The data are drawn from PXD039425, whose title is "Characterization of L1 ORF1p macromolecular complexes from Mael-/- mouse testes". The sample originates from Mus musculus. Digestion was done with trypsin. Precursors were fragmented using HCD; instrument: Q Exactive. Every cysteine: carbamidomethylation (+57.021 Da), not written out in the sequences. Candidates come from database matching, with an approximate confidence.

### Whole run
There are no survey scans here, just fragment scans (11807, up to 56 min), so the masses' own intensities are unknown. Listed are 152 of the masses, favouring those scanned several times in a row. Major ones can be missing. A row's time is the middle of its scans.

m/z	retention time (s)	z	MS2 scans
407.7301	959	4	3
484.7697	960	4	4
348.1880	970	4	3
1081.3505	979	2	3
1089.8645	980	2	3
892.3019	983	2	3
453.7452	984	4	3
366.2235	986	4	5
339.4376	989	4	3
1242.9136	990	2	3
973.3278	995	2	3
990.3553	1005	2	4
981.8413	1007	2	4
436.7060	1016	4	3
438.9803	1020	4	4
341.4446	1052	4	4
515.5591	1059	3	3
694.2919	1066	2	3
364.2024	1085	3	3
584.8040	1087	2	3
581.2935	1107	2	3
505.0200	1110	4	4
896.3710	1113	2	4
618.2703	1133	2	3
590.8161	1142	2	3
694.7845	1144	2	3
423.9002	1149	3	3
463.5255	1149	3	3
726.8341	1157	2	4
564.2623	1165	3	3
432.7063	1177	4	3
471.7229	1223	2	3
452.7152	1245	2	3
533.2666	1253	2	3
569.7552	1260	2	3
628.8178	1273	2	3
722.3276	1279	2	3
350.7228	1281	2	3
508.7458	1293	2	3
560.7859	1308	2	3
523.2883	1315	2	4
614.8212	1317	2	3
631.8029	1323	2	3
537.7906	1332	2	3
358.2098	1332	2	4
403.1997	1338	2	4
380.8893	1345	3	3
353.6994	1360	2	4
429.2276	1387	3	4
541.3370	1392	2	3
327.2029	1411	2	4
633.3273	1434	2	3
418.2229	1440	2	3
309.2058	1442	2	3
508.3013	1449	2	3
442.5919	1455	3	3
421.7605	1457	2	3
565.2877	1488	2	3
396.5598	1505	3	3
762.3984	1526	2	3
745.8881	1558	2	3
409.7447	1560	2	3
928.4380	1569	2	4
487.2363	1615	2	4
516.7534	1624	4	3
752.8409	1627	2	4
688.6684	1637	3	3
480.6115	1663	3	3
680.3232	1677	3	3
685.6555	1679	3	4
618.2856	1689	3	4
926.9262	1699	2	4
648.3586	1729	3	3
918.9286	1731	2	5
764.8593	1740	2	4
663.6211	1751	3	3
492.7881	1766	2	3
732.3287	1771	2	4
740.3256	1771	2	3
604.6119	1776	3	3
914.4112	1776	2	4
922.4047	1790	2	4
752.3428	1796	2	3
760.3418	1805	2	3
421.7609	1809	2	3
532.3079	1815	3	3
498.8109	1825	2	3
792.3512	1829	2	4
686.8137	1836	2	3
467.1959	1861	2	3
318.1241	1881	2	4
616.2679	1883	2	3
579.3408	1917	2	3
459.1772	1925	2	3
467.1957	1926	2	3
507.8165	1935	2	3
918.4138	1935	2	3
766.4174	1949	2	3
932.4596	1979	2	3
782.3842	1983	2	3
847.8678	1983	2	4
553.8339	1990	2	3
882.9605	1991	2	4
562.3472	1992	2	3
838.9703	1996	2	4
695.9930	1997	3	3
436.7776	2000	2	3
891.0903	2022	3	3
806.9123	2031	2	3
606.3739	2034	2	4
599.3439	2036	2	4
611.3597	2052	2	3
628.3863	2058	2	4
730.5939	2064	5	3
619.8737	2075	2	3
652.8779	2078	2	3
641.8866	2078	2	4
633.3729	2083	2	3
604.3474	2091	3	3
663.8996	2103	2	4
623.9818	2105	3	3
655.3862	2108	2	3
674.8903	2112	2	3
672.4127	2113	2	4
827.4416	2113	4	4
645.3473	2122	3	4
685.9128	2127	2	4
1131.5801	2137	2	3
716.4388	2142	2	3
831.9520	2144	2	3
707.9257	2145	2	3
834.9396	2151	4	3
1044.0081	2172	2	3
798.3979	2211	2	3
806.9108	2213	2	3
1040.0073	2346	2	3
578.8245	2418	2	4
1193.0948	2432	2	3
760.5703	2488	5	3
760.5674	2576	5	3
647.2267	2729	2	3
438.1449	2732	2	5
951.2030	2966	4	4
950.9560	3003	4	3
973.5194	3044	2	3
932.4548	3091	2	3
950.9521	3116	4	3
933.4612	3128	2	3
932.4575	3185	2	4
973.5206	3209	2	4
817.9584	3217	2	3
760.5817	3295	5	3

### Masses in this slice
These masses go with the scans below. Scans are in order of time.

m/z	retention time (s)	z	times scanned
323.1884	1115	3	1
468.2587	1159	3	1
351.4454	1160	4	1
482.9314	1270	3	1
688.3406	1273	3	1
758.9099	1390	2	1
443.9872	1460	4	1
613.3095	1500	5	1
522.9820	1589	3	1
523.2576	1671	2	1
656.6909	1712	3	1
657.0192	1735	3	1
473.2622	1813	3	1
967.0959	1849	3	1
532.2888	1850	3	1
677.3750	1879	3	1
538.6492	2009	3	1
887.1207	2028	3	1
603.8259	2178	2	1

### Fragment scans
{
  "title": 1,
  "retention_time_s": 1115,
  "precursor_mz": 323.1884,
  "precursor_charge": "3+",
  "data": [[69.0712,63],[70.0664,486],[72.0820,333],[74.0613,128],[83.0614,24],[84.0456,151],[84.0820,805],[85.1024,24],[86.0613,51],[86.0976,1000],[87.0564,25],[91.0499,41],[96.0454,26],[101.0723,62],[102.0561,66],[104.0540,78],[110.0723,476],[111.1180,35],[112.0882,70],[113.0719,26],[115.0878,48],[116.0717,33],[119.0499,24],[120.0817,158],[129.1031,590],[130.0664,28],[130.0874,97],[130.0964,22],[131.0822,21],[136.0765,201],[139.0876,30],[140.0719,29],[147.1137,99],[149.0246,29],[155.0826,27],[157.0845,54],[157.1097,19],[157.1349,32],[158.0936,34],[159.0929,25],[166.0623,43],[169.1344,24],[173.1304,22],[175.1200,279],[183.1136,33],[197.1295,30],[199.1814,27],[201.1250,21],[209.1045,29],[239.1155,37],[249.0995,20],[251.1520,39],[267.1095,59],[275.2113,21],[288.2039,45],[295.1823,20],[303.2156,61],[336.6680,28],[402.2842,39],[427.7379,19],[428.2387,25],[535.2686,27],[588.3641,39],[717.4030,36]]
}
Peptide: LHEWVKR
Estimated confidence: 0.99
Also possible: -
Peak annotations: 175.1200 -> y1, 303.2156 -> y2, 402.2842 -> y3, 588.3641 -> y4, 717.4030 -> y5, 427.7379 -> y6²⁺, 251.1520 -> b2, 157.1097 -> y1-H2O, 158.0936 -> y1-NH3, 72.0820 -> imm(V), 84.0456 -> imm(E-H2O), 84.0820 -> imm(K-NH3), 86.0976 -> imm(L/I), 102.0561 -> imm(E), 110.0723 -> imm(H), 112.0882 -> imm(R-NH3), 159.0929 -> imm(W)

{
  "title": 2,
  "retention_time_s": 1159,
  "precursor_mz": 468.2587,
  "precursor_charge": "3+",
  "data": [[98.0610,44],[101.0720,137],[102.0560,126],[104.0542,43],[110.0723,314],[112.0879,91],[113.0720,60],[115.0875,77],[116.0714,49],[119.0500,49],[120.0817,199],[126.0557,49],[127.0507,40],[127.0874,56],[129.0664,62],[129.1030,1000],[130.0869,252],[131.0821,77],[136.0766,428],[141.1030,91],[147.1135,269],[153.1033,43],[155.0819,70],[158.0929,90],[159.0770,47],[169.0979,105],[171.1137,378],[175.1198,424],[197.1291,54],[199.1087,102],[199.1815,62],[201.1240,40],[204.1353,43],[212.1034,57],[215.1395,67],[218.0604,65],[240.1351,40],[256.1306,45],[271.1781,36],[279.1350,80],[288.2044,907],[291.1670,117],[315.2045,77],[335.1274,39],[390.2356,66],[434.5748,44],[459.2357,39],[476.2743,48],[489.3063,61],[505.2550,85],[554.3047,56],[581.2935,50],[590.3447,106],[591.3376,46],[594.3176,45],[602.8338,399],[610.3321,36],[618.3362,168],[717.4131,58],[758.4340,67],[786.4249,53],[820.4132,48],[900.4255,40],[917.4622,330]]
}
Peptide: TPPASPHRVGDLR
Estimated confidence: 0.90
Also possible: -
Peak annotations: 175.1198 -> y1, 288.2044 -> y2, 554.3047 -> y10²⁺, 602.8338 -> y11²⁺, 434.5748 -> y12³⁺, 199.1087 -> b2, 158.0929 -> y1-NH3, 271.1781 -> y2-NH3, 594.3176 -> y11-NH3²⁺, 171.1137 -> a2, 256.1306 -> internal-PAS, 110.0723 -> imm(H), 112.0879 -> imm(R-NH3)

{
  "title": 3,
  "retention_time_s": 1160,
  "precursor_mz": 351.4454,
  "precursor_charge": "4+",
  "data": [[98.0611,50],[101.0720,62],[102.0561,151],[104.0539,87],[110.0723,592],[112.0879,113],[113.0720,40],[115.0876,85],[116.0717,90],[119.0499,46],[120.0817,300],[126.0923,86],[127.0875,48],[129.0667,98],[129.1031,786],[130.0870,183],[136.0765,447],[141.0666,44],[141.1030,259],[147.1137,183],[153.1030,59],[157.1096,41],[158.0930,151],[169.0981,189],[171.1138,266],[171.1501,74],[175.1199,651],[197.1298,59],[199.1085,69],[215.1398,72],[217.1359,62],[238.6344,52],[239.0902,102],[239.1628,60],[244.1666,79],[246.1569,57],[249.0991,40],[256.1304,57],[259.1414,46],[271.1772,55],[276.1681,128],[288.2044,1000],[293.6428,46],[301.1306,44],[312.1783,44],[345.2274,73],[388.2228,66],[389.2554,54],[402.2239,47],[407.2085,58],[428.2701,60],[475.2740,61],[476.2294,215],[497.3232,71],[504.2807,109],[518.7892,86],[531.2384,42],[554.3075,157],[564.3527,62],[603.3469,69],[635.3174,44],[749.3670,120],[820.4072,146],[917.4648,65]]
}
The same neutral mass as scan 2, in a different charge state and at about the same time. The peaks in common include scan 2's b2, y1, y2 and y10²⁺.
Peptide: TPPASPHRVGDLR
Estimated confidence: 0.99
Also possible: -
Peak annotations: 175.1199 -> y1, 288.2044 -> y2, 475.2740 -> y8²⁺, 518.7892 -> y9²⁺, 554.3075 -> y10²⁺, 402.2239 -> y11³⁺, 199.1085 -> b2, 157.1096 -> y1-H2O, 158.0930 -> y1-NH3, 271.1772 -> y2-NH3, 171.1138 -> a2, 256.1304 -> internal-PAS, 110.0723 -> imm(H), 112.0879 -> imm(R-NH3)

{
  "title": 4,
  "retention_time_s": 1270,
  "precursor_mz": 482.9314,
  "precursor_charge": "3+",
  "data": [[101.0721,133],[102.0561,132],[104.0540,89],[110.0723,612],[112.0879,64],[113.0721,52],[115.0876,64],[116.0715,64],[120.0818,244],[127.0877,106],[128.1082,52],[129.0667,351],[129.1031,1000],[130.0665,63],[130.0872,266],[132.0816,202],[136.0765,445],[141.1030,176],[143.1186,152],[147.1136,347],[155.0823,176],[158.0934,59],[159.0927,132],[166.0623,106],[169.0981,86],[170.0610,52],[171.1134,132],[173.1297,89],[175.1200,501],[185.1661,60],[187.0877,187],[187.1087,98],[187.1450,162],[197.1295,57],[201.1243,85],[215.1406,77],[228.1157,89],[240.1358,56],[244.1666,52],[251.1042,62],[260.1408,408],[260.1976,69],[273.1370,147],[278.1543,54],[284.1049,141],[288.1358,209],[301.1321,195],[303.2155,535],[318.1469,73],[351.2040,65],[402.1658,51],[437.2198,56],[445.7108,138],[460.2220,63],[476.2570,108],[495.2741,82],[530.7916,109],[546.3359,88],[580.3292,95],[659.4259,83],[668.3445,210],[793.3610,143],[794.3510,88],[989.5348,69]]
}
Peptide: TWVASNEIKDKR
Estimated confidence: 0.99
Also possible: -
Peak annotations: 175.1200 -> y1, 303.2155 -> y2, 546.3359 -> y4, 659.4259 -> y5, 989.5348 -> y8, 495.2741 -> y8²⁺, 530.7916 -> y9²⁺, 580.3292 -> y10²⁺, 288.1358 -> b2, 158.0934 -> y1-NH3, 260.1408 -> a2, 402.1658 -> internal-ASNE, 102.0561 -> imm(E), 112.0879 -> imm(R-NH3), 159.0927 -> imm(W)

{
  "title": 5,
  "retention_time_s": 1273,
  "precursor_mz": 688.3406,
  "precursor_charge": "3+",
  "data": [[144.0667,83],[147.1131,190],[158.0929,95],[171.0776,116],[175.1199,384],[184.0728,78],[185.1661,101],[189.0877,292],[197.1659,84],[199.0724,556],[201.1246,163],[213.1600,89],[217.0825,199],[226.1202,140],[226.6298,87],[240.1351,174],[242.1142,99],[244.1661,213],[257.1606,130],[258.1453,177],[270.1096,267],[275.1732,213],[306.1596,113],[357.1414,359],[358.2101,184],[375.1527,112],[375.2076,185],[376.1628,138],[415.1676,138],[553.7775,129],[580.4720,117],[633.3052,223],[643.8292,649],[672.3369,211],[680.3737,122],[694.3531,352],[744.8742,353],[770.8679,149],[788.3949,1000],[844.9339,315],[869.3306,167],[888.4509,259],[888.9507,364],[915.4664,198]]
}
Peptide: DTASLSTTPSESPRAQATSR
Estimated confidence: 0.90
Also possible: -
Peak annotations: 175.1199 -> y1, 643.8292 -> y12²⁺, 694.3531 -> y13²⁺, 744.8742 -> y14²⁺, 788.3949 -> y15²⁺, 844.9339 -> y16²⁺, 888.4509 -> y17²⁺, 217.0825 -> b2, 375.1527 -> b4, 158.0929 -> y1-NH3, 199.0724 -> b2-H2O, 270.1096 -> b3-H2O, 357.1414 -> b4-H2O, 189.0877 -> a2, 201.1246 -> internal-SL, 888.9507 -> y17²⁺ isotope

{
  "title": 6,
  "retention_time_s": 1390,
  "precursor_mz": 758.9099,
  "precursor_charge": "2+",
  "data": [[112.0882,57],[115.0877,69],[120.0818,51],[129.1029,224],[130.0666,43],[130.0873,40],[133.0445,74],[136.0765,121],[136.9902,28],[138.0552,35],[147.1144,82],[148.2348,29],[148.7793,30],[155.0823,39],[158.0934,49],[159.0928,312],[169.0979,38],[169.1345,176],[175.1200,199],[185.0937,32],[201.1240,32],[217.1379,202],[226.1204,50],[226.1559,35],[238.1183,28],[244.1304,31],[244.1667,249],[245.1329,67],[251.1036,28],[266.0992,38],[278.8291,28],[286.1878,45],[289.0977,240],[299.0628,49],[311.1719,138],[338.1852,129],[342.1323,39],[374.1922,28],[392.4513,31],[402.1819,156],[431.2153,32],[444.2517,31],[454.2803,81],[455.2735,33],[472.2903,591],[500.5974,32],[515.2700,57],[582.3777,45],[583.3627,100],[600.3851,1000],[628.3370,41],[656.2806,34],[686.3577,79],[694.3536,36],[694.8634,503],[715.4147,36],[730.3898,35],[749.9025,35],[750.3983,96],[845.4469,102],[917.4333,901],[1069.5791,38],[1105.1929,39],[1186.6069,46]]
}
Peptide: IMWSQRDPSLRK
Estimated confidence: 0.90
Also possible: -
Peak annotations: 147.1144 -> y1, 600.3851 -> y5, 715.4147 -> y6, 245.1329 -> b2, 431.2153 -> b3, 917.4333 -> b7, 129.1029 -> y1-H2O, 130.0873 -> y1-NH3, 286.1878 -> y2-NH3, 582.3777 -> y5-H2O, 583.3627 -> y5-NH3, 1069.5791 -> y9-NH3, 628.3370 -> y10-NH3²⁺, 217.1379 -> a2, 749.9025 -> precursor-H2O²⁺, 750.3983 -> precursor-NH3²⁺, 185.0937 -> internal-PS, 201.1240 -> internal-SL, 402.1819 -> internal-WSQ, 454.2803 -> internal-PSLR, 112.0882 -> imm(R-NH3), 159.0928 -> imm(W)

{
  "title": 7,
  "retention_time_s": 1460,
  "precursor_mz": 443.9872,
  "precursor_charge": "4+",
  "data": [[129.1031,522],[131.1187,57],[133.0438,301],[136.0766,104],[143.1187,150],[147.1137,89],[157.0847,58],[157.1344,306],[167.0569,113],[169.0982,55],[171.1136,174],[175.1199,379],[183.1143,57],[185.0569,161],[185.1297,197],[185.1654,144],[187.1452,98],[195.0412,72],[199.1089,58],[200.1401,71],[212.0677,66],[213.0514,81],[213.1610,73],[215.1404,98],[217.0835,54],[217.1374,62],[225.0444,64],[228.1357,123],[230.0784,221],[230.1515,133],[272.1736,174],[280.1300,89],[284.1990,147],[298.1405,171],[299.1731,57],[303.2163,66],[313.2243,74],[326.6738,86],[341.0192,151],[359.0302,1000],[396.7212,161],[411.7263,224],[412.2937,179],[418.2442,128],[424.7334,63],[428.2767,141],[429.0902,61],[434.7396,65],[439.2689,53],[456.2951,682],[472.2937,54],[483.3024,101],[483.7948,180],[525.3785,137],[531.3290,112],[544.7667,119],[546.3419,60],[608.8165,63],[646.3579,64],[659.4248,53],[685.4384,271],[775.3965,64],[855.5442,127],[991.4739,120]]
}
Peptide: KAIVICPTDEDLKDR
Estimated confidence: 0.99
Also possible: -
Peak annotations: 175.1199 -> y1, 418.2442 -> y3, 531.3290 -> y4, 646.3579 -> y5, 775.3965 -> y6, 991.4739 -> y8, 544.7667 -> y9²⁺, 200.1401 -> b2, 313.2243 -> b3, 412.2937 -> b4, 525.3785 -> b5, 183.1143 -> b2-NH3, 133.0438 -> imm(C(cam))

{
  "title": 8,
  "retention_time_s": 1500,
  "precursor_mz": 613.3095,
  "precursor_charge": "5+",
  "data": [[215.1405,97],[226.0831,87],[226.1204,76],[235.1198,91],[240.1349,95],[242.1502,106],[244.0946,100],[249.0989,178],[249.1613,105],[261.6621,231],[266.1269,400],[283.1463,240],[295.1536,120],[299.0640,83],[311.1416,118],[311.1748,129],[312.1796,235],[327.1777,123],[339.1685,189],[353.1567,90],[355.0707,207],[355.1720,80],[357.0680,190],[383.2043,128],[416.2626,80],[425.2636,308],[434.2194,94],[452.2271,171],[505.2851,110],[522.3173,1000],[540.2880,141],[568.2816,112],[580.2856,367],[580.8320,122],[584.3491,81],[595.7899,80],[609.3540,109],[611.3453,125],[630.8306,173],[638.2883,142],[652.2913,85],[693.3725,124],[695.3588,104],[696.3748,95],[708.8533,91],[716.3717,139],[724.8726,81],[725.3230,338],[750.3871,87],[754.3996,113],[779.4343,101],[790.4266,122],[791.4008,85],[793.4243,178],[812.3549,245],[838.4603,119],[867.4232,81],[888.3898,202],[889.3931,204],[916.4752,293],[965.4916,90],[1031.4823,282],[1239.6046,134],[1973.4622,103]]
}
Peptide: HQSVQLPREGQEDQGLTKDYGSSPLHR
Estimated confidence: 0.99
Also possible: -
Peak annotations: 312.1796 -> y2, 425.2636 -> y3, 522.3173 -> y4, 261.6621 -> y4²⁺, 609.3540 -> y5, 696.3748 -> y6, 916.4752 -> y8, 1031.4823 -> y9, 266.1269 -> b2, 353.1567 -> b3, 452.2271 -> b4, 580.2856 -> b5, 693.3725 -> b6, 790.4266 -> b7, 630.8306 -> b11²⁺, 695.3588 -> b12²⁺, 295.1536 -> y2-NH3, 505.2851 -> y4-NH3, 249.0989 -> b2-NH3, 434.2194 -> b4-H2O, 215.1405 -> internal-LT, 242.1502 -> internal-QL, 244.0946 -> internal-DQ, 383.2043 -> internal-PRE

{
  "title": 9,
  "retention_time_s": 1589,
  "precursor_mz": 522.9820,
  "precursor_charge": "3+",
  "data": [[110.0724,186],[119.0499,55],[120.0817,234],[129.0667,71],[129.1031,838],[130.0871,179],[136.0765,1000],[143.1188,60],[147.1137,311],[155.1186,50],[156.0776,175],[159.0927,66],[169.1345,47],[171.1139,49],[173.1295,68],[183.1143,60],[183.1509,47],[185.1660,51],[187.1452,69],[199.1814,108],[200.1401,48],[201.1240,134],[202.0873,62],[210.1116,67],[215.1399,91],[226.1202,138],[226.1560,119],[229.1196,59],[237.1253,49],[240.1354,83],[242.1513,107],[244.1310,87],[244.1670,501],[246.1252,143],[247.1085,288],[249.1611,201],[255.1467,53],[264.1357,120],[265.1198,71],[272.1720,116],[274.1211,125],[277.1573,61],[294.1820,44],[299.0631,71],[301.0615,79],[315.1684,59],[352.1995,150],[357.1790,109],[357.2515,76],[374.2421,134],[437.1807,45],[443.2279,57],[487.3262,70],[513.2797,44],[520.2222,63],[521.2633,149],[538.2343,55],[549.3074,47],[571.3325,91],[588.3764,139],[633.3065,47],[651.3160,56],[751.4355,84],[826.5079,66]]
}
Peptide: KADQKAVDLQILPK
Estimated confidence: 0.99
Also possible: -
Peak annotations: 147.1137 -> y1, 244.1670 -> y2, 357.2515 -> y3, 826.5079 -> y7, 200.1401 -> b2, 315.1684 -> b3, 443.2279 -> b4, 549.3074 -> b10²⁺, 129.1031 -> y1-H2O, 130.0871 -> y1-NH3, 226.1560 -> y2-H2O, 183.1143 -> b2-NH3, 277.1573 -> b5-H2O²⁺

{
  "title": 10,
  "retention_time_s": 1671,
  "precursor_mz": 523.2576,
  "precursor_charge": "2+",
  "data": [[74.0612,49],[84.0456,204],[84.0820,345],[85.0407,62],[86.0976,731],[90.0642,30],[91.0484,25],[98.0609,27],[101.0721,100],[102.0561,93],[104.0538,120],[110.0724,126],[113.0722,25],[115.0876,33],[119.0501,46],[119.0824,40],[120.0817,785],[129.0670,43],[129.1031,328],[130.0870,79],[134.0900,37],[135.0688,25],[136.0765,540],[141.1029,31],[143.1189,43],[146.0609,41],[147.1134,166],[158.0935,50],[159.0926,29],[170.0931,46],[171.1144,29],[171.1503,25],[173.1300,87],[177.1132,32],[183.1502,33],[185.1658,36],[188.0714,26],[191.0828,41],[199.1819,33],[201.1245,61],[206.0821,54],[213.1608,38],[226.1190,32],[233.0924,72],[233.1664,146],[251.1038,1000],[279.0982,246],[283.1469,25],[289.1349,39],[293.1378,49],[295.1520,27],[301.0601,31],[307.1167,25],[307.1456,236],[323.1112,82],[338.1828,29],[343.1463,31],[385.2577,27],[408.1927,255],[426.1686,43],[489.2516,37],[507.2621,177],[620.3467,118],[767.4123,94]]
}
Peptide: DYFIVTCK
Estimated confidence: 0.99
Also possible: -
Peak annotations: 147.1134 -> y1, 307.1456 -> y2, 408.1927 -> y3, 507.2621 -> y4, 620.3467 -> y5, 767.4123 -> y6, 279.0982 -> b2, 426.1686 -> b3, 129.1031 -> y1-H2O, 130.0870 -> y1-NH3, 289.1349 -> y2-H2O, 489.2516 -> y4-H2O, 251.1038 -> a2, 173.1300 -> internal-VT-CO, 185.1658 -> internal-IV-CO, 201.1245 -> internal-VT, 213.1608 -> internal-IV, 74.0612 -> imm(T), 84.0820 -> imm(K-NH3), 86.0976 -> imm(L/I), 120.0817 -> imm(F), 136.0765 -> imm(Y)

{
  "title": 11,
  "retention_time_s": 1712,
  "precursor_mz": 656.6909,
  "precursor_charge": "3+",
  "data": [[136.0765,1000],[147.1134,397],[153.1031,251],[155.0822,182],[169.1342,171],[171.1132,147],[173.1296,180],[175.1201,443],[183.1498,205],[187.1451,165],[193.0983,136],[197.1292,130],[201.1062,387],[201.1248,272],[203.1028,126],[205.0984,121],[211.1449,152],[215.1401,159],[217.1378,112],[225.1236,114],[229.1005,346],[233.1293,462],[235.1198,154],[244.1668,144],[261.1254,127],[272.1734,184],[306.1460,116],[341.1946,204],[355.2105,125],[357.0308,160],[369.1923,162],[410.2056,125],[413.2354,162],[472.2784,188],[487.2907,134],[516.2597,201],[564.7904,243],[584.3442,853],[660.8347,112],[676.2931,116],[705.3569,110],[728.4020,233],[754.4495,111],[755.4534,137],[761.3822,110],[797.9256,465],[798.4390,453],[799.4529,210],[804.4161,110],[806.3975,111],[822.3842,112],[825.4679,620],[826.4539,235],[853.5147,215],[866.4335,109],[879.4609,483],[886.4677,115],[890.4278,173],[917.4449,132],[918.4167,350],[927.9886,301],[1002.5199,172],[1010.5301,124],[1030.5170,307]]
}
Peptide: IPYGGSRPMAIPGNATIPR
Estimated confidence: 0.90
Also possible: -
Peak annotations: 175.1201 -> y1, 272.1734 -> y2, 728.4020 -> y7, 825.4679 -> y8, 413.2354 -> y8²⁺, 797.9256 -> y16²⁺, 879.4609 -> y17²⁺, 927.9886 -> y18²⁺, 211.1449 -> b2, 1030.5170 -> b10, 183.1498 -> a2, 1002.5199 -> a10, 341.1946 -> internal-SRP, 136.0765 -> imm(Y)

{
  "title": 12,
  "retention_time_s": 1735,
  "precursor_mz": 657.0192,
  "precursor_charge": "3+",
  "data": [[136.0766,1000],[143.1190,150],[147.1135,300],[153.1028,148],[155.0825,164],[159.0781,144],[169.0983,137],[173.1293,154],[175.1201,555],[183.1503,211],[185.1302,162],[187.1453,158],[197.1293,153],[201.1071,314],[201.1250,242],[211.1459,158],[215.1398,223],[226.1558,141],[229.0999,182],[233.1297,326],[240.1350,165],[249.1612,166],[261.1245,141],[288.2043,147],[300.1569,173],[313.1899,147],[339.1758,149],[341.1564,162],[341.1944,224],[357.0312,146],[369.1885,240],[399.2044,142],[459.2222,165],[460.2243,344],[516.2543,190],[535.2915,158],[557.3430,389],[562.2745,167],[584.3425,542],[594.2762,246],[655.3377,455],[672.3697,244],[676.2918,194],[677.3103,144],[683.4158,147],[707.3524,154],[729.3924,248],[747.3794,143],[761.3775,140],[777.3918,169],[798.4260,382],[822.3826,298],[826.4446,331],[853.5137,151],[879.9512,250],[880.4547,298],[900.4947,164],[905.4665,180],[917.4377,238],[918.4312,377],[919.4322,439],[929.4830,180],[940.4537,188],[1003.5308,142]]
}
Relative to scan 11, this peptide measures about 0.98 Da heavier. Recurring here: scan 11's b2 and y1. Shifted by that mass, divided by the ion's charge: that scan's y7 to 729.3924, y8 to 826.4446, y16²⁺ to 798.4260, y17²⁺ to 879.9512.
Peptide: IPYGGSRPMAIPGN(deam)ATIPR
Estimated confidence: 0.85
Also possible: -
Peak annotations: 175.1201 -> y1, 557.3430 -> y5, 672.3697 -> y6, 729.3924 -> y7, 826.4446 -> y8, 798.4260 -> y16²⁺, 879.9512 -> y17²⁺, 211.1459 -> b2, 655.3377 -> y6-NH3, 183.1503 -> a2, 341.1944 -> internal-SRP, 136.0766 -> imm(Y), 880.4547 -> y17²⁺ isotope

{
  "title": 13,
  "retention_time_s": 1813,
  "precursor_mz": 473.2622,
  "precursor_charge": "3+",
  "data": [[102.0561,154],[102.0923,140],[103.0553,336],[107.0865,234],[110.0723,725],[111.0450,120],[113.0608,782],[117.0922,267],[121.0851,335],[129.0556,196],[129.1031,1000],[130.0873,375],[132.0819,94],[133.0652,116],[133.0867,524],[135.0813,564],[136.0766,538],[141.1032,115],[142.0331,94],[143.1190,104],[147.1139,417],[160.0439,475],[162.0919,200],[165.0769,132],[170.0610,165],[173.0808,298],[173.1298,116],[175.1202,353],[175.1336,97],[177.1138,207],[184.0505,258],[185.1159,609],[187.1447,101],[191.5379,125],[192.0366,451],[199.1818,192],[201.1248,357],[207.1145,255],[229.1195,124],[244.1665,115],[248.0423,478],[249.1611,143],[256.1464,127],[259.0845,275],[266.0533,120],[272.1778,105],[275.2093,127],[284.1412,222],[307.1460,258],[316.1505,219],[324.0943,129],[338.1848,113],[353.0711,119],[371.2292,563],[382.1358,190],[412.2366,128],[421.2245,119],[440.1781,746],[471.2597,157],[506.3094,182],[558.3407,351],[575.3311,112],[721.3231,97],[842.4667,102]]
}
Peptide: FSDIIFHPWKK
Estimated confidence: 0.90
Also possible: -
Peak annotations: 147.1139 -> y1, 275.2093 -> y2, 558.3407 -> y4, 842.4667 -> y6, 129.1031 -> y1-H2O, 130.0873 -> y1-NH3, 207.1145 -> a2, 110.0723 -> imm(H)

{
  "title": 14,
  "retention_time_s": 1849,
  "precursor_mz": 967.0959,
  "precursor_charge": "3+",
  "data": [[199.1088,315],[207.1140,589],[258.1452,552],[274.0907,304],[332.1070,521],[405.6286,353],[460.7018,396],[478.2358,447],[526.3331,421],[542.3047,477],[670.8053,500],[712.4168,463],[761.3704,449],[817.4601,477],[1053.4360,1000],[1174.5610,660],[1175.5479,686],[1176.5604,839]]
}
Peptide: AVIKNADMSEDMQQDAVDCATQAMEK
Estimated confidence: 0.60
Also possible: -
Peak annotations: 478.2358 -> y4, 1053.4360 -> y9, 526.3331 -> b5, 1174.5610 -> b11, 258.1452 -> y2-H2O, 460.7018 -> y8-H2O²⁺, 332.1070 -> internal-SED

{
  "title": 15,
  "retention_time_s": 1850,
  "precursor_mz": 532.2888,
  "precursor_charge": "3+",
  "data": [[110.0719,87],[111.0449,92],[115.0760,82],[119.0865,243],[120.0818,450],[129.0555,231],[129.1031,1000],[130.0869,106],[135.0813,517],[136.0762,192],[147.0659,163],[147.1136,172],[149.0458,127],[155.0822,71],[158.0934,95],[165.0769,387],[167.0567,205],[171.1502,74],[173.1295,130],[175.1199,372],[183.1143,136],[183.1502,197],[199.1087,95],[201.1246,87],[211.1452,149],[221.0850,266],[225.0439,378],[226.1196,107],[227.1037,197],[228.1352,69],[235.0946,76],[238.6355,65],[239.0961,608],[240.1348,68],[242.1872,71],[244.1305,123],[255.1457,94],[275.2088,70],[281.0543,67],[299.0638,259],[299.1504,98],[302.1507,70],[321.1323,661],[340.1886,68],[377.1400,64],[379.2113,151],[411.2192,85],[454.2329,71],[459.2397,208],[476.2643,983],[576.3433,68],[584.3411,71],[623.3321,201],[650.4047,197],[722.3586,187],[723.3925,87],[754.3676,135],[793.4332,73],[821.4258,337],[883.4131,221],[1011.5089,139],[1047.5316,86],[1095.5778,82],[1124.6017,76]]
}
Peptide: LNDKLKEMFPGFR
Estimated confidence: 0.99
Also possible: -
Peak annotations: 175.1199 -> y1, 379.2113 -> y3, 476.2643 -> y4, 238.6355 -> y4²⁺, 623.3321 -> y5, 754.3676 -> y6, 883.4131 -> y7, 1011.5089 -> y8, 1124.6017 -> y9, 228.1352 -> b2, 584.3411 -> b5, 158.0934 -> y1-NH3, 459.2397 -> y4-NH3, 454.2329 -> b4-NH3, 302.1507 -> internal-FPG, 120.0818 -> imm(F)

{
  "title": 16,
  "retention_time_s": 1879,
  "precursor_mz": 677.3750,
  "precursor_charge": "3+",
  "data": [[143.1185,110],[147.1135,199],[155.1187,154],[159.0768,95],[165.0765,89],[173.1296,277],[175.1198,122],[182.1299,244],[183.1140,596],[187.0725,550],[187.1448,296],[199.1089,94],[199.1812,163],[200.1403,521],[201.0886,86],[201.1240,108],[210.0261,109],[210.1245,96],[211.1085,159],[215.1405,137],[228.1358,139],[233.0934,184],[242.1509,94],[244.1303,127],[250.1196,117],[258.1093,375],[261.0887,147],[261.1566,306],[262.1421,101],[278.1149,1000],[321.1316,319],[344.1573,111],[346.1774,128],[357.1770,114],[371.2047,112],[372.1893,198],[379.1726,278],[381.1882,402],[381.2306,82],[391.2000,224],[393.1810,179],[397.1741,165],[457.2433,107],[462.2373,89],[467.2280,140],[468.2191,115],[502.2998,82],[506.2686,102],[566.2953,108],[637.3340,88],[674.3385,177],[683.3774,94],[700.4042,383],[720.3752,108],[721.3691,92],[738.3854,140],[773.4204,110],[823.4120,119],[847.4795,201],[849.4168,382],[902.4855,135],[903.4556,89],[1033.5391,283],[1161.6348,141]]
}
Peptide: QVGEAVATLKGEFPTLQNK
Estimated confidence: 0.99
Also possible: -
Peak annotations: 147.1135 -> y1, 261.1566 -> y2, 502.2998 -> y4, 700.4042 -> y6, 847.4795 -> y7, 1033.5391 -> y9, 1161.6348 -> y10, 228.1358 -> b2, 244.1303 -> y2-NH3, 371.2047 -> y3-H2O, 372.1893 -> y3-NH3, 683.3774 -> y6-NH3, 210.1245 -> b2-H2O, 211.1085 -> b2-NH3, 397.1741 -> b4-NH3, 467.2280 -> b5-H2O, 566.2953 -> b6-H2O, 637.3340 -> b7-H2O, 738.3854 -> b8-H2O, 200.1403 -> a2, 242.1509 -> internal-AVA, 258.1093 -> internal-GEA, 346.1774 -> internal-FPT, 357.1770 -> internal-VGEA, 457.2433 -> internal-TLQN, 462.2373 -> internal-KGEF
Likely co-fragmented peptide: YNILGTNAIMDK, 2+, precursor 676.85. Ions: 262.1421 -> y2, 278.1149 -> b2, 391.2000 -> b3, 393.1810 -> y3, 506.2686 -> y4, 849.4168 -> y8

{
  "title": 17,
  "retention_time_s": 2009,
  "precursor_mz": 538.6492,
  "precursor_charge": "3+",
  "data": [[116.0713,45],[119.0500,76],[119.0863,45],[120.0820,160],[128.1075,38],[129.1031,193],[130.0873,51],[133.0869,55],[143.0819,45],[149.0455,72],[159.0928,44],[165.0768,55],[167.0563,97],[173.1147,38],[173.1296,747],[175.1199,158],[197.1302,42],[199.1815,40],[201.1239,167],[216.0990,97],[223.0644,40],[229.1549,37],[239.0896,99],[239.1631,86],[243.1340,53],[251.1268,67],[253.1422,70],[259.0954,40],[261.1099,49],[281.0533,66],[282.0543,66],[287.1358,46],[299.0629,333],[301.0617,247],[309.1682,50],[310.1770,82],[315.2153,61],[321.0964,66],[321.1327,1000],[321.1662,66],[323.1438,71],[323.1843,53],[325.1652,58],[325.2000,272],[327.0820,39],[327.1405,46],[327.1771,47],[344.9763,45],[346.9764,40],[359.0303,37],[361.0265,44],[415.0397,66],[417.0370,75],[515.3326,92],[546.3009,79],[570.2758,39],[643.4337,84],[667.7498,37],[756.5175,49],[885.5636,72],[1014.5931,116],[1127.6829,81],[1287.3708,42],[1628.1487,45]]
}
Peptide: SLASQLEEIKLQVR
Estimated confidence: 0.99
Also possible: -
Peak annotations: 175.1199 -> y1, 515.3326 -> y4, 643.4337 -> y5, 756.5175 -> y6, 885.5636 -> y7, 1014.5931 -> y8, 1127.6829 -> y9, 201.1239 -> b2, 173.1296 -> a2, 287.1358 -> internal-ASQ

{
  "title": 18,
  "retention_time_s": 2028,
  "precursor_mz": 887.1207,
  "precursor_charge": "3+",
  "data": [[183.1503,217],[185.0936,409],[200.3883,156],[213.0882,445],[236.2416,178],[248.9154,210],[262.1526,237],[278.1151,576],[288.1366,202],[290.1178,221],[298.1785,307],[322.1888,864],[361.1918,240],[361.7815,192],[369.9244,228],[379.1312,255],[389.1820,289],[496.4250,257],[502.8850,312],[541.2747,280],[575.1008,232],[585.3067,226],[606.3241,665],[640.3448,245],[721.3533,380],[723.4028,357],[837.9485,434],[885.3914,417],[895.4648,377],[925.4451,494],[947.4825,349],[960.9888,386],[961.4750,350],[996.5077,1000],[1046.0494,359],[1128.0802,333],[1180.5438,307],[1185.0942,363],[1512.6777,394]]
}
Peptide: KYNYVAMDTEFPGVVARPIGEFR
Estimated confidence: 0.90
Also possible: -
Peak annotations: 322.1888 -> y2, 837.9485 -> y15²⁺, 895.4648 -> y16²⁺, 960.9888 -> y17²⁺, 996.5077 -> y18²⁺, 1046.0494 -> y19²⁺, 389.1820 -> b3-NH3, 361.1918 -> b6-H2O²⁺

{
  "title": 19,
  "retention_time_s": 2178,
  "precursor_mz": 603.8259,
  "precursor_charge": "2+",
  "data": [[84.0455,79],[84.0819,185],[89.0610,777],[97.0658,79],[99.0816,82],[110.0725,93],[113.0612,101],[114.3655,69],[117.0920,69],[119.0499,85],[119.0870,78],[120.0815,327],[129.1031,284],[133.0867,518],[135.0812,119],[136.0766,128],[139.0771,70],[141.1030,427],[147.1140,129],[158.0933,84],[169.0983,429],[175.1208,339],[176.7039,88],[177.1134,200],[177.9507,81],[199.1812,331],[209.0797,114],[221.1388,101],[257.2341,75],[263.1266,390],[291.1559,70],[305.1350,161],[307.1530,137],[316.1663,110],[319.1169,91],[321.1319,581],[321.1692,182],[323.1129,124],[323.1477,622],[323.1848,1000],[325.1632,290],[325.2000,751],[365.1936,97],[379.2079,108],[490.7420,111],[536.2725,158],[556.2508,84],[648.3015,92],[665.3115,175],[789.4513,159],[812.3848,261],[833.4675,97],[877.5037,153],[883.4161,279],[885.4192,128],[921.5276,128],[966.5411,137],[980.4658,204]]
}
Peptide: LIPAFEMVMR
Estimated confidence: 0.99
Also possible: -
Peak annotations: 175.1208 -> y1, 536.2725 -> y4, 665.3115 -> y5, 812.3848 -> y6, 883.4161 -> y7, 980.4658 -> y8, 490.7420 -> y8²⁺, 158.0933 -> y1-NH3, 648.3015 -> y5-NH3, 199.1812 -> a2, 84.0455 -> imm(E-H2O), 120.0815 -> imm(F)

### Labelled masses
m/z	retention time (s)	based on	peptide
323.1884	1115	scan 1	LHEWVKR
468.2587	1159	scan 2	TPPASPHRVGDLR
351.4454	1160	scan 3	TPPASPHRVGDLR
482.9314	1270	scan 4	TWVASNEIKDKR
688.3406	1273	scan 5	DTASLSTTPSESPRAQATSR
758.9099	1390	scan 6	IMWSQRDPSLRK
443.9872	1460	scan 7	KAIVICPTDEDLKDR
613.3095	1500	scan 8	HQSVQLPREGQEDQGLTKDYGSSPLHR
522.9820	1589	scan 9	KADQKAVDLQILPK
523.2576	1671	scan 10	DYFIVTCK
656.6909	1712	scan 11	IPYGGSRPMAIPGNATIPR
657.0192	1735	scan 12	IPYGGSRPMAIPGN(deam)ATIPR
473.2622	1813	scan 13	FSDIIFHPWKK
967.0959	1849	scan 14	AVIKNADMSEDMQQDAVDCATQAMEK (uncertain)
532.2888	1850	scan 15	LNDKLKEMFPGFR
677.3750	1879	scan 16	QVGEAVATLKGEFPTLQNK
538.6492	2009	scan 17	SLASQLEEIKLQVR
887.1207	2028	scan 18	KYNYVAMDTEFPGVVARPIGEFR
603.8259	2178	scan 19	LIPAFEMVMR